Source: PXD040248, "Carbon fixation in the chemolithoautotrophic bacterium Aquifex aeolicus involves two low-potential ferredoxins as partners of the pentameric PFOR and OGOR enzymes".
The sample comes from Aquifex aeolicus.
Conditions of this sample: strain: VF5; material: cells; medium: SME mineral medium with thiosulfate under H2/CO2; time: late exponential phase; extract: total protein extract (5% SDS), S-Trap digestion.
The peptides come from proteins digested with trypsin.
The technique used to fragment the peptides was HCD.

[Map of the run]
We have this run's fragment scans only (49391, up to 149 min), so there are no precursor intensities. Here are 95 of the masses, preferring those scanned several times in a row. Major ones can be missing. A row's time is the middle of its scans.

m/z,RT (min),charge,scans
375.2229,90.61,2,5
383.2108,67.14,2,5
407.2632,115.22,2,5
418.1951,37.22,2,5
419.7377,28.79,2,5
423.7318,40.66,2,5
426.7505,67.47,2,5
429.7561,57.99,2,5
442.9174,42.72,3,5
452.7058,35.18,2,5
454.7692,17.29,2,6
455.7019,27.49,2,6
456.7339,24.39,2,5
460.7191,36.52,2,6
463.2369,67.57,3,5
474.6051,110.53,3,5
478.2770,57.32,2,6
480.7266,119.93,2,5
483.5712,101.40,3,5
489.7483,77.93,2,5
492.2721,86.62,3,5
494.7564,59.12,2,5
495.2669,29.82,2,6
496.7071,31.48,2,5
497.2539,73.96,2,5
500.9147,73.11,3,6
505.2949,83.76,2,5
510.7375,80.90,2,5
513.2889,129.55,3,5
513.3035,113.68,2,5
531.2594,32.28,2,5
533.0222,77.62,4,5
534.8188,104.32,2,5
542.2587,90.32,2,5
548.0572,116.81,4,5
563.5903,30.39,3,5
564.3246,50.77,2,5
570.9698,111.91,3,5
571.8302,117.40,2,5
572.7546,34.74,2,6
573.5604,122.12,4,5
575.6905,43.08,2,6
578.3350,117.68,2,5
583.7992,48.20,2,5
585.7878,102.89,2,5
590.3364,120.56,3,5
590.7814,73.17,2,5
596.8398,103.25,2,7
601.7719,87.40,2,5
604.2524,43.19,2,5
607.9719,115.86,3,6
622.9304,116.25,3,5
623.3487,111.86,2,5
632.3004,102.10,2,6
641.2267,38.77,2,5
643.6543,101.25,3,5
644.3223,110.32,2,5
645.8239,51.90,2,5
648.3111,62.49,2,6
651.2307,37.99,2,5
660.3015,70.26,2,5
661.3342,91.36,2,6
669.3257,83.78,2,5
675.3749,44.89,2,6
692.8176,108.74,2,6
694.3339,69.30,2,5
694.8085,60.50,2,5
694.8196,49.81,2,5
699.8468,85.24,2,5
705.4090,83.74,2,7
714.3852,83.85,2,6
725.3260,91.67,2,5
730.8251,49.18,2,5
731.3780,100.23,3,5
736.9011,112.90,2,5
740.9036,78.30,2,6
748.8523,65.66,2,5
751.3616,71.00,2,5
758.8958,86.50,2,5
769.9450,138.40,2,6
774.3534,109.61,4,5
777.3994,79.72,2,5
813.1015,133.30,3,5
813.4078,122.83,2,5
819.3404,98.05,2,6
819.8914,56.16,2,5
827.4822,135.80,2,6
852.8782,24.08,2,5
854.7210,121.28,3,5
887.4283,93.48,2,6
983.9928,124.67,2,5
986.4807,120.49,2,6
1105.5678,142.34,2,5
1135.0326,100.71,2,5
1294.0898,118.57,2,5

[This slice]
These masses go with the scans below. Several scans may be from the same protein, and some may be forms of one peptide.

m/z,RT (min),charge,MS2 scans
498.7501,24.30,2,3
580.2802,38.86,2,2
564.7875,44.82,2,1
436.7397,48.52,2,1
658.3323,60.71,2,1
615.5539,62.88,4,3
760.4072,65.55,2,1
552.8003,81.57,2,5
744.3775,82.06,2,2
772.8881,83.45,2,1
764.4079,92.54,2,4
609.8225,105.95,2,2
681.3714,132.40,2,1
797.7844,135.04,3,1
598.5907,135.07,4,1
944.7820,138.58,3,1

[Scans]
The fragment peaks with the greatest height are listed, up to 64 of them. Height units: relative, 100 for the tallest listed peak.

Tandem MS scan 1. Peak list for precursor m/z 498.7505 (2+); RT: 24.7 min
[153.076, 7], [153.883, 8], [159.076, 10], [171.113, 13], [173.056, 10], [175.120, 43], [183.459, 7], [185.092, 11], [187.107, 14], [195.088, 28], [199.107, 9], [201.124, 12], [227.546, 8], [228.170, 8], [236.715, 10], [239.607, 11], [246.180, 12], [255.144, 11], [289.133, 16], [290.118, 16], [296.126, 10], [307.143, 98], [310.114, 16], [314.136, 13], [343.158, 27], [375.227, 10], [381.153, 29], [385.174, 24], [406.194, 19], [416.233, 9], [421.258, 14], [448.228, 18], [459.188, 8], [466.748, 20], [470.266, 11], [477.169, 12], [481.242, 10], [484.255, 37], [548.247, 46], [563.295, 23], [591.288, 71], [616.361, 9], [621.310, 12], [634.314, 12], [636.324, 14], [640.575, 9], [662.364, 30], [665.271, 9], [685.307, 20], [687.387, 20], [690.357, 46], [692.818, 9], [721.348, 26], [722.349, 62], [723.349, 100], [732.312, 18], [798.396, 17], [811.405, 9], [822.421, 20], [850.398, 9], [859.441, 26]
Proposed peptide: HGDAPLVC(+57.02)K (prob. 0.99)
Interpreted peaks: b2 at 195.088 | b5++ at 239.607 | y2-H2O at 289.133 | y2-NH3 at 290.118 | y2 at 307.143 | b3 at 310.114 | b4 at 381.153 | a6 at 563.295 | b6 at 591.288 | a7 at 662.364 | y6 at 687.387 | b7 at 690.357 | b8 at 850.398 | y8 at 859.441

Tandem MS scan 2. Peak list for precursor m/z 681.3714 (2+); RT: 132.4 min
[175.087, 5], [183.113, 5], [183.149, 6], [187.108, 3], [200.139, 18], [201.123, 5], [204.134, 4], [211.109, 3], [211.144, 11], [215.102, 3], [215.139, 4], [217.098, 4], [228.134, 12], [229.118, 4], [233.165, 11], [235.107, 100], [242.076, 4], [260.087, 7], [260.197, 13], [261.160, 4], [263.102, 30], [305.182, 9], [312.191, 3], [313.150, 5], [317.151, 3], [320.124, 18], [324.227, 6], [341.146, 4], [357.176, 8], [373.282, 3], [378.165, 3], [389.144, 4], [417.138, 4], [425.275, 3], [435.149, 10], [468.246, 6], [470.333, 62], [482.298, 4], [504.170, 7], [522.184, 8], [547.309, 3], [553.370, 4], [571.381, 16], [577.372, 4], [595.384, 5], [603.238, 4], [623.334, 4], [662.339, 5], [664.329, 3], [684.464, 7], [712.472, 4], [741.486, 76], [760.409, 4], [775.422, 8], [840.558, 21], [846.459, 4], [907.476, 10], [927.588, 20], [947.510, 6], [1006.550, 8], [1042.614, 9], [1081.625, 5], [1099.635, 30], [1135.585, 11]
Proposed peptide: DFGDSVGLTPLIK (prob. 0.99)
Interpreted peaks: int. PL-CO at 183.149 | int. SV at 187.108 | int. PL at 211.144 | int. LT at 215.139 | a2 at 235.107 | int. GDS-H2O at 242.076 | int. GDS at 260.087 | y2 at 260.197 | b2 at 263.102 | int. LTP at 312.191 | b3 at 320.124 | int. PLI at 324.227 | y3 at 373.282 | b4-H2O at 417.138 | int. LTPL at 425.275 | b4 at 435.149 | y4 at 470.333 | b5-H2O at 504.170 | b5 at 522.184 | y5-H2O at 553.370 | y5 at 571.381 | b6-H2O at 603.238 | y6 at 684.464 | y7 at 741.486 | y8 at 840.558 | y9 at 927.588 | y10 at 1042.614 | y11-H2O at 1081.625 | y11 at 1099.635

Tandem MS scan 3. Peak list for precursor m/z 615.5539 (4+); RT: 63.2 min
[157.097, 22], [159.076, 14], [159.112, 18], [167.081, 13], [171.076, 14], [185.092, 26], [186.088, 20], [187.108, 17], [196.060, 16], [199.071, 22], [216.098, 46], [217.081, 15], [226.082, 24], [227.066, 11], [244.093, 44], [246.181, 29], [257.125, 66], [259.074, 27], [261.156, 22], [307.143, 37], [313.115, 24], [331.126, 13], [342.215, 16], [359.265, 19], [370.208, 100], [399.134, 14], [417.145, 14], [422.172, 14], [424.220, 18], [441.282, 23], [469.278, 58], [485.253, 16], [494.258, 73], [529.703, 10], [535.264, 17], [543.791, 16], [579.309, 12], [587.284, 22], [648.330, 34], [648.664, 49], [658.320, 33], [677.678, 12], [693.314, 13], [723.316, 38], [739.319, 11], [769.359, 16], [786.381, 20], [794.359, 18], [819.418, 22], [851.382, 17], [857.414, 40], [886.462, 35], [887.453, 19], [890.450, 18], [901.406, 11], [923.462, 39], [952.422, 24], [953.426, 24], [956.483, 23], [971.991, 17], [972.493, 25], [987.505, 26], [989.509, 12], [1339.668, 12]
Proposed peptide: NESVSPPGSHKPNTAVAQAYYNK (prob. 0.99)
Interpreted peaks: a2 at 216.098 | b2-H2O at 226.082 | b2-NH3 at 227.066 | b2 at 244.093 | y2 at 261.156 | b3-H2O at 313.115 | b3 at 331.126 | int. AVAQ at 370.208 | y3 at 424.220 | y4 at 587.284 | y18+++ at 648.330 | y18+++ isotope at 648.664 | y5 at 658.320 | b7-H2O at 693.314 | y6-NH3 at 769.359 | y6 at 786.381 | y7 at 857.414 | y17++ at 923.462 | y8 at 956.483 | y18++ at 971.991 | y18++ isotope at 972.493 | y12 at 1339.668

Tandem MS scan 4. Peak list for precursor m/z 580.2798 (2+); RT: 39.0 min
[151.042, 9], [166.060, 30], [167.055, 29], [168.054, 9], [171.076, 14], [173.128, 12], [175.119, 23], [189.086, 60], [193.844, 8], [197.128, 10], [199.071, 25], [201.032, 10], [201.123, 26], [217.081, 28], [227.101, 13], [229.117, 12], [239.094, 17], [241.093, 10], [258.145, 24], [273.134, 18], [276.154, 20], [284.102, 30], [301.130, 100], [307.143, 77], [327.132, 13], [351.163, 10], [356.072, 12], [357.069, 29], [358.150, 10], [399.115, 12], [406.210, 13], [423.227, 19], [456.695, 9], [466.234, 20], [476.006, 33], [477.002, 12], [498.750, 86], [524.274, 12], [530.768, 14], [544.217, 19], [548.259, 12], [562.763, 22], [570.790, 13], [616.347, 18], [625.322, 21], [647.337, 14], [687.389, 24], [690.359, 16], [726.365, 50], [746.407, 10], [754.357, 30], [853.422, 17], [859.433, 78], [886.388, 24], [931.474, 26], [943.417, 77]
Relative to scan 1, this peptide measures about 163.06 Da heavier. Shared peaks include scan 1's y2, y6 and y8. Shifted by that mass: scan 1's b2 to 358.150 (b3 here), b4 to 544.217 (b5 here), b6 to 754.357 (b7 here), b7 to 853.422 (b8 here).
Proposed peptide: YHGDAPLVC(+57.02)K (prob. 0.99)
Interpreted peaks: a2 at 273.134 | b2 at 301.130 | y2 at 307.143 | b3 at 358.150 | y3 at 406.210 | y9++ at 498.750 | b5 at 544.217 | y5 at 616.347 | y6 at 687.389 | b7 at 754.357 | b8 at 853.422 | y8 at 859.433

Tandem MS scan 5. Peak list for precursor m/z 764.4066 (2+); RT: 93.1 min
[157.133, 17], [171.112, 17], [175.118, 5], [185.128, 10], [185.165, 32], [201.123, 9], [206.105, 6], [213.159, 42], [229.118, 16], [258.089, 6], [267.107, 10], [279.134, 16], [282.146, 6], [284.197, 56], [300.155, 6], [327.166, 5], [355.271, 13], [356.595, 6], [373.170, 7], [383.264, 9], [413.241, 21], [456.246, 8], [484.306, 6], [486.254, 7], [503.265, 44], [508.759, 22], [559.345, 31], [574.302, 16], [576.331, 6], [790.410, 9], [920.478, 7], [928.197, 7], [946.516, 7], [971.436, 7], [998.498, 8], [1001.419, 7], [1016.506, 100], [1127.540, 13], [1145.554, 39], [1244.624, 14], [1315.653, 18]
Proposed peptide: VLAVEPEAC(+57.02)PTLTK (prob. 0.90)
Interpreted peaks: int. LA-CO at 157.133 | int. AV at 171.112 | int. LA at 185.128 | a2 at 185.165 | int. VE-CO at 201.123 | b2 at 213.159 | int. VE at 229.118 | int. C(+57.02)P at 258.089 | int. AVE-H2O at 282.146 | b3 at 284.197 | int. AVE at 300.155 | a4 at 355.271 | b4 at 383.264 | int. LAVE at 413.241 | y9++ at 508.759 | y5 at 559.345 | y7 at 790.410 | y9-H2O at 998.498 | y9 at 1016.506 | y10-H2O at 1127.540 | y10 at 1145.554 | y11 at 1244.624 | y12 at 1315.653

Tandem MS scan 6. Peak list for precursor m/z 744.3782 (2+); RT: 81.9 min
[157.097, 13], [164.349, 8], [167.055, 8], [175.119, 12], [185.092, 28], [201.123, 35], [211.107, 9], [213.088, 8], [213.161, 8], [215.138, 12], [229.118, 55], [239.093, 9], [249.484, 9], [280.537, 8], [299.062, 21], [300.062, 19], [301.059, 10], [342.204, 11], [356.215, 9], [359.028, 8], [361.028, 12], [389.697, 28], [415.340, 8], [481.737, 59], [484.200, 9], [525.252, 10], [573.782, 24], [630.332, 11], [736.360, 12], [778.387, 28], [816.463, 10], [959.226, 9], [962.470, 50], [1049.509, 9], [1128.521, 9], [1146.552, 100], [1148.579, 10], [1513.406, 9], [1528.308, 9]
Proposed peptide: EVIPSPSPYTNAGR (prob. 0.90)
Interpreted peaks: int. PS-CO at 157.097 | y1 at 175.119 | int. PS at 185.092 | a2 at 201.123 | b2-H2O at 211.107 | int. VI at 213.161 | b2 at 229.118 | b3 at 342.204 | y7++ at 389.697 | y9++ at 481.737 | y10++ at 525.252 | y11++ at 573.782 | y12++ at 630.332 | y7 at 778.387 | y9 at 962.470 | y10 at 1049.509 | y11 at 1146.552

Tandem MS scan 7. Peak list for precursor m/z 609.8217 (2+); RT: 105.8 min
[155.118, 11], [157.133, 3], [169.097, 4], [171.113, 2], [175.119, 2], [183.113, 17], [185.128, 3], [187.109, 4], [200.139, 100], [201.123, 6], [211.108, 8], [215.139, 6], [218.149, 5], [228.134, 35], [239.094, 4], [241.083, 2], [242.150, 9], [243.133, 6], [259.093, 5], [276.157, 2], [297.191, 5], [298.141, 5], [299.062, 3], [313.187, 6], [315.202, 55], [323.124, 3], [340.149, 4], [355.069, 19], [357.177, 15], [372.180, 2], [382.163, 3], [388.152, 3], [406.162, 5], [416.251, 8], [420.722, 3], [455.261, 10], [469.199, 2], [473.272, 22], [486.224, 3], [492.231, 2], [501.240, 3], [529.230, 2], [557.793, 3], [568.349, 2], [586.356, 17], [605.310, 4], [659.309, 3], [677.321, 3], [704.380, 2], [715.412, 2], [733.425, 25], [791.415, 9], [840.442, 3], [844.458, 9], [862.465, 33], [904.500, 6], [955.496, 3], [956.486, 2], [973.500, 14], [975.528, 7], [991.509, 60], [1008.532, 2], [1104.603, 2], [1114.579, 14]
Proposed peptide: NLEEFLGTPAK (prob. 0.99)
Interpreted peaks: int. PA at 169.097 | int. LG at 171.113 | a2 at 200.139 | y2-NH3 at 201.123 | b2-NH3 at 211.108 | int. LE-CO at 215.139 | y2 at 218.149 | b2 at 228.134 | int. EE-H2O at 241.083 | int. LE at 243.133 | int. EE at 259.093 | y3-H2O at 297.191 | y3 at 315.202 | b3-NH3 at 340.149 | b3 at 357.177 | int. EEF-H2O at 388.152 | int. EEF at 406.162 | y4 at 416.251 | y5-H2O at 455.261 | y5 at 473.272 | b4 at 486.224 | y6-H2O at 568.349 | y6 at 586.356 | y7-H2O at 715.412 | y7 at 733.425 | y8-H2O at 844.458 | y8 at 862.465 | y9-H2O at 973.500 | y9 at 991.509 | y10 at 1104.603

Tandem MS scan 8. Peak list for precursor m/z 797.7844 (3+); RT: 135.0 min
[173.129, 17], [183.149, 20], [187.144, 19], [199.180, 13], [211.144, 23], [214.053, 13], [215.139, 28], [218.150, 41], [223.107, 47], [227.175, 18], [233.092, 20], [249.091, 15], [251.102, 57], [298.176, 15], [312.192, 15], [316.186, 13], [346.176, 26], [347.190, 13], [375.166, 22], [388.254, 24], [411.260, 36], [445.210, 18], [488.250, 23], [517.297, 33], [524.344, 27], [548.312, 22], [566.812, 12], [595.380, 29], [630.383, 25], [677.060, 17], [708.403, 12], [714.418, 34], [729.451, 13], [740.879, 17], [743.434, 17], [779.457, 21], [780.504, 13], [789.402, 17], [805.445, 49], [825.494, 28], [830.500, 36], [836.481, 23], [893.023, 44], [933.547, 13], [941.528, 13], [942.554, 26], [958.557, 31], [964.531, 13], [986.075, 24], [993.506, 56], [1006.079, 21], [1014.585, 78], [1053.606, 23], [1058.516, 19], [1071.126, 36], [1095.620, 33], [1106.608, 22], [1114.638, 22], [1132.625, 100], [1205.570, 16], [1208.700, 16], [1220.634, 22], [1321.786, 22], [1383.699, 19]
Proposed peptide: YSLGSVLNHVLLHQTVIGLEAK (prob. 0.99)
Interpreted peaks: int. LL-CO at 199.180 | y2 at 218.150 | a2 at 223.107 | int. LL at 227.175 | b2-H2O at 233.092 | b2 at 251.102 | b3-H2O at 346.176 | y3 at 347.190 | y5 at 517.297 | y10++ at 548.312 | y6 at 630.383 | y20+++ at 714.418 | y7 at 729.451 | y21+++ at 743.434 | y14++ at 779.457 | y8 at 830.500 | y15++ at 836.481 | y16++ at 893.023 | y17-H2O++ at 933.547 | y9-NH3 at 941.528 | y17++ at 942.554 | y9 at 958.557 | y18++ at 986.075 | y19-NH3++ at 1006.079 | y19++ at 1014.585 | y20++ at 1071.126 | y10 at 1095.620 | y21++ at 1114.638 | y11 at 1208.700 | y12 at 1321.786

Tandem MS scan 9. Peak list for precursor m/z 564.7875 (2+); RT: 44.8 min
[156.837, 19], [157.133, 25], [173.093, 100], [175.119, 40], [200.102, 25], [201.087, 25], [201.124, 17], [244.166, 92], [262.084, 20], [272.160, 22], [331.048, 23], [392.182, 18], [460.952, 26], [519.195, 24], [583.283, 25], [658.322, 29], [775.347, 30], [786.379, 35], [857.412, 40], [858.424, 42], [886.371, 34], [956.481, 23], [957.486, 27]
Compared with scan 3, the neutral mass is about 1330.63 Da lighter. Recurring here: that scan's y5, y6, y7 and y8.
Proposed peptide: TAVAQAYYNK (prob. 0.90)
Interpreted peaks: b2 at 173.093 | int. AQ at 200.102 | a3 at 244.166 | b3 at 272.160 | y5 at 658.322 | y6 at 786.379 | y7 at 857.412 | y8 at 956.481 | y8 isotope at 957.486

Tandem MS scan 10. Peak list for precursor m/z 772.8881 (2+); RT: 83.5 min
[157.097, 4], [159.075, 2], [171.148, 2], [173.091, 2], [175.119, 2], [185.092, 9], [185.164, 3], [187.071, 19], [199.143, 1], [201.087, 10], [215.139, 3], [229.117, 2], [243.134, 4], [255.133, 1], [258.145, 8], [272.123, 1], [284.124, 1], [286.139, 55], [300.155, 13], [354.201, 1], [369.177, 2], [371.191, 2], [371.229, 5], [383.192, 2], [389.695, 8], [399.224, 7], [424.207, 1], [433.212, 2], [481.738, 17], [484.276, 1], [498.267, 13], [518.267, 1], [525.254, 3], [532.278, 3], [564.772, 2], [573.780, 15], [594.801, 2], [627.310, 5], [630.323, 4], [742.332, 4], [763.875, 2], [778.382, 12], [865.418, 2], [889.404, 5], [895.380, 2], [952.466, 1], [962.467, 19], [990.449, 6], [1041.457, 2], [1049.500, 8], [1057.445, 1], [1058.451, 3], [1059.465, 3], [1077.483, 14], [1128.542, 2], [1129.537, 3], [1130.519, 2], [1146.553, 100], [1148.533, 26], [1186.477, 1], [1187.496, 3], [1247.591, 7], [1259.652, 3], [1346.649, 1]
Compared with scan 6, this peptide measures about 57.02 Da heavier. The peaks in common include scan 6's y7++, y9, y9++, y10, y10++, y11, y11++ and y12++. Moved by the same mass: scan 6's b2 to 286.139 (b3 here), b3 to 399.224 (b4 here).
Proposed peptide: GEVIPSPSPYTNAGR (prob. 0.99)
Interpreted peaks: int. PS-CO at 157.097 | a2 at 159.075 | y1 at 175.119 | int. PS at 185.092 | b2 at 187.071 | int. EV at 229.117 | a3 at 258.145 | int. SPS at 272.123 | b3 at 286.139 | int. PSPS at 369.177 | a4 at 371.229 | y7++ at 389.695 | b4 at 399.224 | y8-H2O++ at 424.207 | y8++ at 433.212 | y9++ at 481.738 | y5 at 518.267 | y10++ at 525.254 | y11-H2O++ at 564.772 | y11++ at 573.780 | y12++ at 630.323 | p-H2O++ at 763.875 | y7 at 778.382 | y8 at 865.418 | y9 at 962.467 | y10 at 1049.500 | y11-NH3 at 1129.537 | y11 at 1146.553
Likely also present: AEVVASTFDEPPER (2+, m/z 773.87): b2 at 201.087 | b3 at 300.155 | y4 at 498.267 | y5 at 627.310 | y6 at 742.332 | y7 at 889.404 | y8 at 990.449 | y9 at 1077.483 | y11 at 1247.591 | y12 at 1346.649

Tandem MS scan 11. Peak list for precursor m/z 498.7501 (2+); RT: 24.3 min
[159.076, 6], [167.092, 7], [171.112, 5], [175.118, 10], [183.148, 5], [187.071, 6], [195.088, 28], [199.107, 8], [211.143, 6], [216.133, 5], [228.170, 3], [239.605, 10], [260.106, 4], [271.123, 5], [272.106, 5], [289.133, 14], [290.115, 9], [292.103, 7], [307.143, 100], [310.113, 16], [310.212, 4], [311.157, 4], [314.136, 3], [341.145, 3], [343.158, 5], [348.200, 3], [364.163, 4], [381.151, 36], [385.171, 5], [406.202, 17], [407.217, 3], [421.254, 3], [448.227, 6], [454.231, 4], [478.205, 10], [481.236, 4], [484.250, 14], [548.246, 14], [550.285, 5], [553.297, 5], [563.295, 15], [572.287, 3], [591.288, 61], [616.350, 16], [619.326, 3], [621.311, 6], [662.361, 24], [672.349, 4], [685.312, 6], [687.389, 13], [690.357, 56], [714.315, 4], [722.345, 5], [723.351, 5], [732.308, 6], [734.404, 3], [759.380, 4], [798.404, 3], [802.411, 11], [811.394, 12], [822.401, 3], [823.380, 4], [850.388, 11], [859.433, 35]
Same precursor as scan 1 and at about the same time. Recurring here: scan 1's b4, b5++, b6, b7, b8, y2, y6 and y8.
Proposed peptide: HGDAPLVC(+57.02)K (prob. 0.99)
Interpreted peaks: int. DA-CO at 159.076 | a2 at 167.092 | int. PL-CO at 183.148 | int. DA at 187.071 | b2 at 195.088 | int. PL at 211.143 | b5++ at 239.605 | int. VC(+57.02) at 260.106 | y2-H2O at 289.133 | y2-NH3 at 290.115 | b3-H2O at 292.103 | y2 at 307.143 | b3 at 310.113 | int. PLV at 310.212 | int. GDAP at 341.145 | b4 at 381.151 | b5 at 478.205 | a6 at 563.295 | b6 at 591.288 | y5 at 616.350 | a7 at 662.361 | b7-H2O at 672.349 | y6 at 687.389 | b7 at 690.357 | y7 at 802.411 | b8 at 850.388 | y8 at 859.433

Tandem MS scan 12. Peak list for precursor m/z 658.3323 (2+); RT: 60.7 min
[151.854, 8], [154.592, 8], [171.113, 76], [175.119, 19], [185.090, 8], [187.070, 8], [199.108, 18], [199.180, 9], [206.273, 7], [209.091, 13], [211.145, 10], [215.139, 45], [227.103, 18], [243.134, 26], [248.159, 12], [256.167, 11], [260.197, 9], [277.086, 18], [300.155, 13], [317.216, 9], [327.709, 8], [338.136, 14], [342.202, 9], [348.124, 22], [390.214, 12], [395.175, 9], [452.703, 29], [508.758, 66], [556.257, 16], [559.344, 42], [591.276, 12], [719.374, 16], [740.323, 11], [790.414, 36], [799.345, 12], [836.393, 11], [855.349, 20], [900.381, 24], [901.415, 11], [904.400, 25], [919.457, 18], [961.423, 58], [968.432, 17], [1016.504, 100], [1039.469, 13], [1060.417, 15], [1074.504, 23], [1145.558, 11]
Against scan 5, the neutral mass is about 212.15 Da lighter. Shared peaks include that scan's y5, y7, y9, y9++ and y10. Shifted by that mass: scan 5's b4 to 171.113 (b2 here).
Proposed peptide: AVEPEAC(+57.02)PTLTK (prob. 0.99)
Interpreted peaks: b2 at 171.113 | y2 at 248.159 | b3 at 300.155 | y9++ at 508.758 | y5 at 559.344 | y6 at 719.374 | y7 at 790.414 | y8 at 919.457 | y9 at 1016.504 | y10 at 1145.558

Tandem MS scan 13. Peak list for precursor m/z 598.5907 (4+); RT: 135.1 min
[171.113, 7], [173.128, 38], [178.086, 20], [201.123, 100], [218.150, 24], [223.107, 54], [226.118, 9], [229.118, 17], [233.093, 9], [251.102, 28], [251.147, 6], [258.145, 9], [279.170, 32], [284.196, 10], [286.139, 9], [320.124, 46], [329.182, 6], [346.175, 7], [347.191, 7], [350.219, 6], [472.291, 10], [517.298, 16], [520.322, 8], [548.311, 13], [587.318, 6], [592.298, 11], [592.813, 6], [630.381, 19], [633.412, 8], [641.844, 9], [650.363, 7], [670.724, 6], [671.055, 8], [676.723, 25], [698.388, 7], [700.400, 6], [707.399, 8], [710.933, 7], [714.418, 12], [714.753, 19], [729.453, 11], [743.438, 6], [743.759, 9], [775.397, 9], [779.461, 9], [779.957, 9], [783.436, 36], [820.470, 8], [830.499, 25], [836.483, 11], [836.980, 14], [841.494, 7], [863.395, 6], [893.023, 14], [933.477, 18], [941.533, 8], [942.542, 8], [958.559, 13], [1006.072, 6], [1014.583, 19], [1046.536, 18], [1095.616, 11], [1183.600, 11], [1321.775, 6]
Same neutral mass as scan 8, in a different charge state and at about the same time. The peaks in common include scan 8's y10++, y12, y14++, y15++, y16++, y19++, y20+++ and y21+++.
Proposed peptide: YSLGSVLNHVLLHQTVIGLEAK (prob. 0.99)
Interpreted peaks: int. LG at 171.113 | y2-NH3 at 201.123 | y2 at 218.150 | a2 at 223.107 | b2-H2O at 233.093 | b2 at 251.102 | int. SLG at 258.145 | int. IGL at 284.196 | y3-H2O at 329.182 | b3-H2O at 346.175 | y3 at 347.191 | int. HVL at 350.219 | y5 at 517.298 | y10++ at 548.311 | y6 at 630.381 | y19+++ at 676.723 | y13++ at 710.933 | y20+++ at 714.418 | y20+++ isotope at 714.753 | y7 at 729.453 | y21+++ at 743.438 | y14++ at 779.461 | y14++ isotope at 779.957 | y8 at 830.499 | y15++ at 836.483 | y15++ isotope at 836.980 | y16++ at 893.023 | y9-NH3 at 941.533 | y9-NH3 isotope at 942.542 | y9 at 958.559 | y19-NH3++ at 1006.072 | y19++ at 1014.583 | y10 at 1095.616 | y12 at 1321.775
Likely also present: DIGLIVHLSASTDLSPR (3+, m/z 598.66): b2 at 229.118 | b3 at 286.139 | y4 at 472.291 | y5 at 587.318 | y7 at 775.397 | y11 at 1183.600

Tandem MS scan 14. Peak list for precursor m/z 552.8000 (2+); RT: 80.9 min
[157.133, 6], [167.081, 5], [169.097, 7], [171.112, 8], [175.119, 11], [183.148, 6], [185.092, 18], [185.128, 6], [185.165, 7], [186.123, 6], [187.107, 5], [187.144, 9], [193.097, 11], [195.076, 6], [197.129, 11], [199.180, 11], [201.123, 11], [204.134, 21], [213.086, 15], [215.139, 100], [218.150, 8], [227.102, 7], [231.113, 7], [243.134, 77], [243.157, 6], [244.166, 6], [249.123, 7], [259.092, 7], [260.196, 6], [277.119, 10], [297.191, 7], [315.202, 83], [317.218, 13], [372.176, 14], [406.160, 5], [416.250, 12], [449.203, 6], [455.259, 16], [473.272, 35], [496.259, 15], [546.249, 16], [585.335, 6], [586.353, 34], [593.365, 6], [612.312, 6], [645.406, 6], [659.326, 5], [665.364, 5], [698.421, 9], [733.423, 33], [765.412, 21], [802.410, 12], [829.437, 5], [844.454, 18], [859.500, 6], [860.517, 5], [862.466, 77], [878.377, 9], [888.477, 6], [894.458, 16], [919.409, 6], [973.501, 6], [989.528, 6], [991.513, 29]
Against scan 7, the neutral mass is about 114.04 Da lighter. Recurring here: scan 7's y2, y3, y4, y5, y6, y7, y8 and y9. Moved by the same mass: that scan's b3 to 243.134 (b2 here), b4 to 372.176 (b3 here).
Proposed peptide: LEEFLGTPAK (prob. 0.99)
Interpreted peaks: int. PA at 169.097 | int. LG at 171.112 | y2-NH3 at 201.123 | a2 at 215.139 | y2 at 218.150 | b2 at 243.134 | int. EF-CO at 249.123 | int. EE at 259.092 | int. EF at 277.119 | y3-H2O at 297.191 | y3 at 315.202 | b3 at 372.176 | int. EEF at 406.160 | y4 at 416.250 | y5-H2O at 455.259 | y5 at 473.272 | y9++ at 496.259 | y6 at 586.353 | y7 at 733.423 | y8-H2O at 844.454 | y8 at 862.466 | y9-H2O at 973.501 | y9 at 991.513

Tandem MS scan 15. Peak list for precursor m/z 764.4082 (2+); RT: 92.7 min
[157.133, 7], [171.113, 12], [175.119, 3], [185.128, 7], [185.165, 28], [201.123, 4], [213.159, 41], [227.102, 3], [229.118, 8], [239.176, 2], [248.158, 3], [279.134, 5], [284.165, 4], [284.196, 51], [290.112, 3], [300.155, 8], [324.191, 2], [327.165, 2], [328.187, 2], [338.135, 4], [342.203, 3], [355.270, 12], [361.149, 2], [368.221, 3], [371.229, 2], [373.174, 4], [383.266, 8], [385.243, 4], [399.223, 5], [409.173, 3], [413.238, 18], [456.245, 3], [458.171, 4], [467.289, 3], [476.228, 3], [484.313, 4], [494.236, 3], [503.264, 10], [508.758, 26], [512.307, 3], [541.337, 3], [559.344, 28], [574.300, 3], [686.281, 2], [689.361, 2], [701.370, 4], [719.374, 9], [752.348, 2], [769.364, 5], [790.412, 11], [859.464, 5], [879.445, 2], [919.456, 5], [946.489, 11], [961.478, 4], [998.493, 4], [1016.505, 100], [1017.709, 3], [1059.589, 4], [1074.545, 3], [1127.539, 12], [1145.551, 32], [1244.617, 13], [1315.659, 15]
The same precursor as scan 5 and at about the same time. Shared peaks include scan 5's b4, y5, y7, y9, y9++, y10, y11 and y12.
Proposed peptide: VLAVEPEAC(+57.02)PTLTK (prob. 0.99)
Interpreted peaks: int. LA-CO at 157.133 | int. AV at 171.113 | int. LA at 185.128 | a2 at 185.165 | int. VE-CO at 201.123 | b2 at 213.159 | int. EP at 227.102 | int. VE at 229.118 | y2 at 248.158 | b3 at 284.196 | int. AVE at 300.155 | a4 at 355.270 | b4 at 383.266 | int. LAVE at 413.238 | int. PEAC(+57.02) at 458.171 | a5 at 484.313 | y9++ at 508.758 | b5 at 512.307 | y5-H2O at 541.337 | y5 at 559.344 | y6-H2O at 701.370 | y6 at 719.374 | y7 at 790.412 | y8 at 919.456 | y9-H2O at 998.493 | y9 at 1016.505 | y10-H2O at 1127.539 | y10 at 1145.551 | y11 at 1244.617 | y12 at 1315.659

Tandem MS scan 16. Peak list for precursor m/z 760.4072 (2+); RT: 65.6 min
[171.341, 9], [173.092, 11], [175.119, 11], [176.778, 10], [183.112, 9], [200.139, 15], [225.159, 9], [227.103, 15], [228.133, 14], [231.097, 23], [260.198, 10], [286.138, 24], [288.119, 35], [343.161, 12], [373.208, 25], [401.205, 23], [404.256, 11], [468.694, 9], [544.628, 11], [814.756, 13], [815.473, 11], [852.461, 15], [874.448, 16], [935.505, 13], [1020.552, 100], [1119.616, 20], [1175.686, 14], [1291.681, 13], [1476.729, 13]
Proposed peptide: TEGIVPAPESAHAIK (prob. 0.90)
Interpreted peaks: int. PE at 227.103 | b2 at 231.097 | y2 at 260.198 | b3 at 288.119 | a4 at 373.208 | b4 at 401.205 | y8 at 852.461 | y10 at 1020.552 | y11 at 1119.616

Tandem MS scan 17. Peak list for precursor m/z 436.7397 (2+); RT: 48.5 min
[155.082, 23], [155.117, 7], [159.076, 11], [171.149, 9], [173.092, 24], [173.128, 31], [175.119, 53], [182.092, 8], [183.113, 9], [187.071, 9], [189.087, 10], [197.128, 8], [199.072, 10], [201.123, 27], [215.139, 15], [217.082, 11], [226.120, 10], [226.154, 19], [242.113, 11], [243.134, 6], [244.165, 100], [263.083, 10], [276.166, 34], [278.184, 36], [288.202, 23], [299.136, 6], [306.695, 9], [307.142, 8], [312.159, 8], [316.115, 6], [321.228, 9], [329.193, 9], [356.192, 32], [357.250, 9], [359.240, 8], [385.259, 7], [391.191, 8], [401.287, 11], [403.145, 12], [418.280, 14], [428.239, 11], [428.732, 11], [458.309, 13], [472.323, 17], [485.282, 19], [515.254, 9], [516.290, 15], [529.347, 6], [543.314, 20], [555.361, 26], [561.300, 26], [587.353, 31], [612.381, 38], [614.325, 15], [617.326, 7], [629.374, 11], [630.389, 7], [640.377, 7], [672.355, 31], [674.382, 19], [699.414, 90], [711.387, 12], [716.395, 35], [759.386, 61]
Proposed peptide: LSEGEIPK (prob. 0.98)
Interpreted peaks: a2 at 173.128 | b2-H2O at 183.113 | b2 at 201.123 | y2-H2O at 226.154 | y2 at 244.165 | b3-H2O at 312.159 | int. EGE at 316.115 | y3 at 357.250 | int. SEGE at 403.145 | y5 at 543.314 | y6 at 672.355 | y7 at 759.386

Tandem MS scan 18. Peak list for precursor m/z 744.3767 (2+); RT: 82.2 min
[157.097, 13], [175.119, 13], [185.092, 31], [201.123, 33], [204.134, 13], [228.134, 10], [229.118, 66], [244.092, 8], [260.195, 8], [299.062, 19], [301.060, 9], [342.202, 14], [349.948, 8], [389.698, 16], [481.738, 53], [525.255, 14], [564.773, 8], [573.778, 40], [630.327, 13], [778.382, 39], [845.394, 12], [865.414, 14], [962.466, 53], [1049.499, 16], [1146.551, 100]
Same precursor as scan 6 and at about the same time. Recurring here: that scan's y7++, y9, y9++, y10, y10++, y11, y11++ and y12++.
Proposed peptide: EVIPSPSPYTNAGR (prob. 0.99)
Interpreted peaks: int. PS-CO at 157.097 | y1 at 175.119 | int. PS at 185.092 | a2 at 201.123 | b2 at 229.118 | b3 at 342.202 | y7++ at 389.698 | y9++ at 481.738 | y10++ at 525.255 | y11-H2O++ at 564.773 | y11++ at 573.778 | y12++ at 630.327 | y7 at 778.382 | y8 at 865.414 | y9 at 962.466 | y10 at 1049.499 | y11 at 1146.551

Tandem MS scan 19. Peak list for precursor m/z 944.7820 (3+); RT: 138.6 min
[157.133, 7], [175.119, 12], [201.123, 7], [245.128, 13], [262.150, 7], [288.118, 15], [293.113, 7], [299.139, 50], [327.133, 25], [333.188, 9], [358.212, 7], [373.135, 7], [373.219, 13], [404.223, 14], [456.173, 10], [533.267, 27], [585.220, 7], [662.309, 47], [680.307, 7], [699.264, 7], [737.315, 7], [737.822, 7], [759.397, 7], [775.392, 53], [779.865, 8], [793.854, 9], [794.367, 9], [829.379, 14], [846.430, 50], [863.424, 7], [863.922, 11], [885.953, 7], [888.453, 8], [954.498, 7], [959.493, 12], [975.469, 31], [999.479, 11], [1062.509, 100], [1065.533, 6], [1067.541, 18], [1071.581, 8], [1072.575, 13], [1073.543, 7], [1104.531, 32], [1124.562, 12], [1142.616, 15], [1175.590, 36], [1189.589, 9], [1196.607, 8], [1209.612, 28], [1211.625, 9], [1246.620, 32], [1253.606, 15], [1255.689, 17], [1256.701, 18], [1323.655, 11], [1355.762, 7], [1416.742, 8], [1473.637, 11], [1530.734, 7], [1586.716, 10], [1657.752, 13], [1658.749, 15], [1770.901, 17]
Proposed peptide: YYEENPEHPGSLGIAISEAIEEAASR (prob. 0.99)
Interpreted peaks: y1 at 175.119 | int. SL at 201.123 | y2-NH3 at 245.128 | y2 at 262.150 | int. SEA at 288.118 | int. YE at 293.113 | a2 at 299.139 | b2 at 327.133 | y3 at 333.188 | int. EEN at 373.135 | y4 at 404.223 | b3 at 456.173 | y5 at 533.267 | b4 at 585.220 | y6 at 662.309 | b5 at 699.264 | b13++ at 737.315 | b13++ isotope at 737.822 | y7 at 775.392 | b14++ at 793.854 | b15++ at 829.379 | y8 at 846.430 | y18++ at 885.953 | y19++ at 954.498 | y9 at 975.469 | y10 at 1062.509 | y21++ at 1067.541 | y22++ at 1124.562 | y11 at 1175.590 | y12 at 1246.620 | y24++ at 1253.606 | y14 at 1416.742 | b13 at 1473.637 | b14 at 1586.716 | b15 at 1657.752 | b15 isotope at 1658.749 | y18 at 1770.901

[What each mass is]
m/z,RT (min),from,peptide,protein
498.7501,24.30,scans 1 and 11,HGDAPLVC(+57.02)K,trpB2
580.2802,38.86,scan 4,YHGDAPLVC(+57.02)K,trpB2
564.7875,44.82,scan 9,TAVAQAYYNK,trpB2
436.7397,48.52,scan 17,LSEGEIPK,trpB2
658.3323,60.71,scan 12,AVEPEAC(+57.02)PTLTK,trpB2
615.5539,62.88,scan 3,NESVSPPGSHKPNTAVAQAYYNK,trpB2
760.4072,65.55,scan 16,TEGIVPAPESAHAIK,trpB2
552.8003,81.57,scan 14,LEEFLGTPAK,trpB2
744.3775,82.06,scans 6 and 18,EVIPSPSPYTNAGR,trpB2
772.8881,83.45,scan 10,GEVIPSPSPYTNAGR,trpB2
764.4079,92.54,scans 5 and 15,VLAVEPEAC(+57.02)PTLTK,trpB2
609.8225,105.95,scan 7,NLEEFLGTPAK,trpB2
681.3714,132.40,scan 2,DFGDSVGLTPLIK,trpB2
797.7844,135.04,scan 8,YSLGSVLNHVLLHQTVIGLEAK,trpB2
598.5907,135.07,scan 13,YSLGSVLNHVLLHQTVIGLEAK,trpB2
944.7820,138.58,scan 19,YYEENPEHPGSLGIAISEAIEEAASR,trpB2

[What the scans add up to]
- Scans 1, 2, 3, 4, 5, 6, 7, 8, 9, 10, 11, 12, 13, 14, 15, 16, 17, 18 and 19: 15 peptides of Tryptophan synthase beta chain 2 (trpB2, O67409). These scans cover residues 6-13, 85-95, 100-122, 177-191, 193-218, 223-244, 290-303, 309-321, 341-350 and 377-391 of its 434 residues.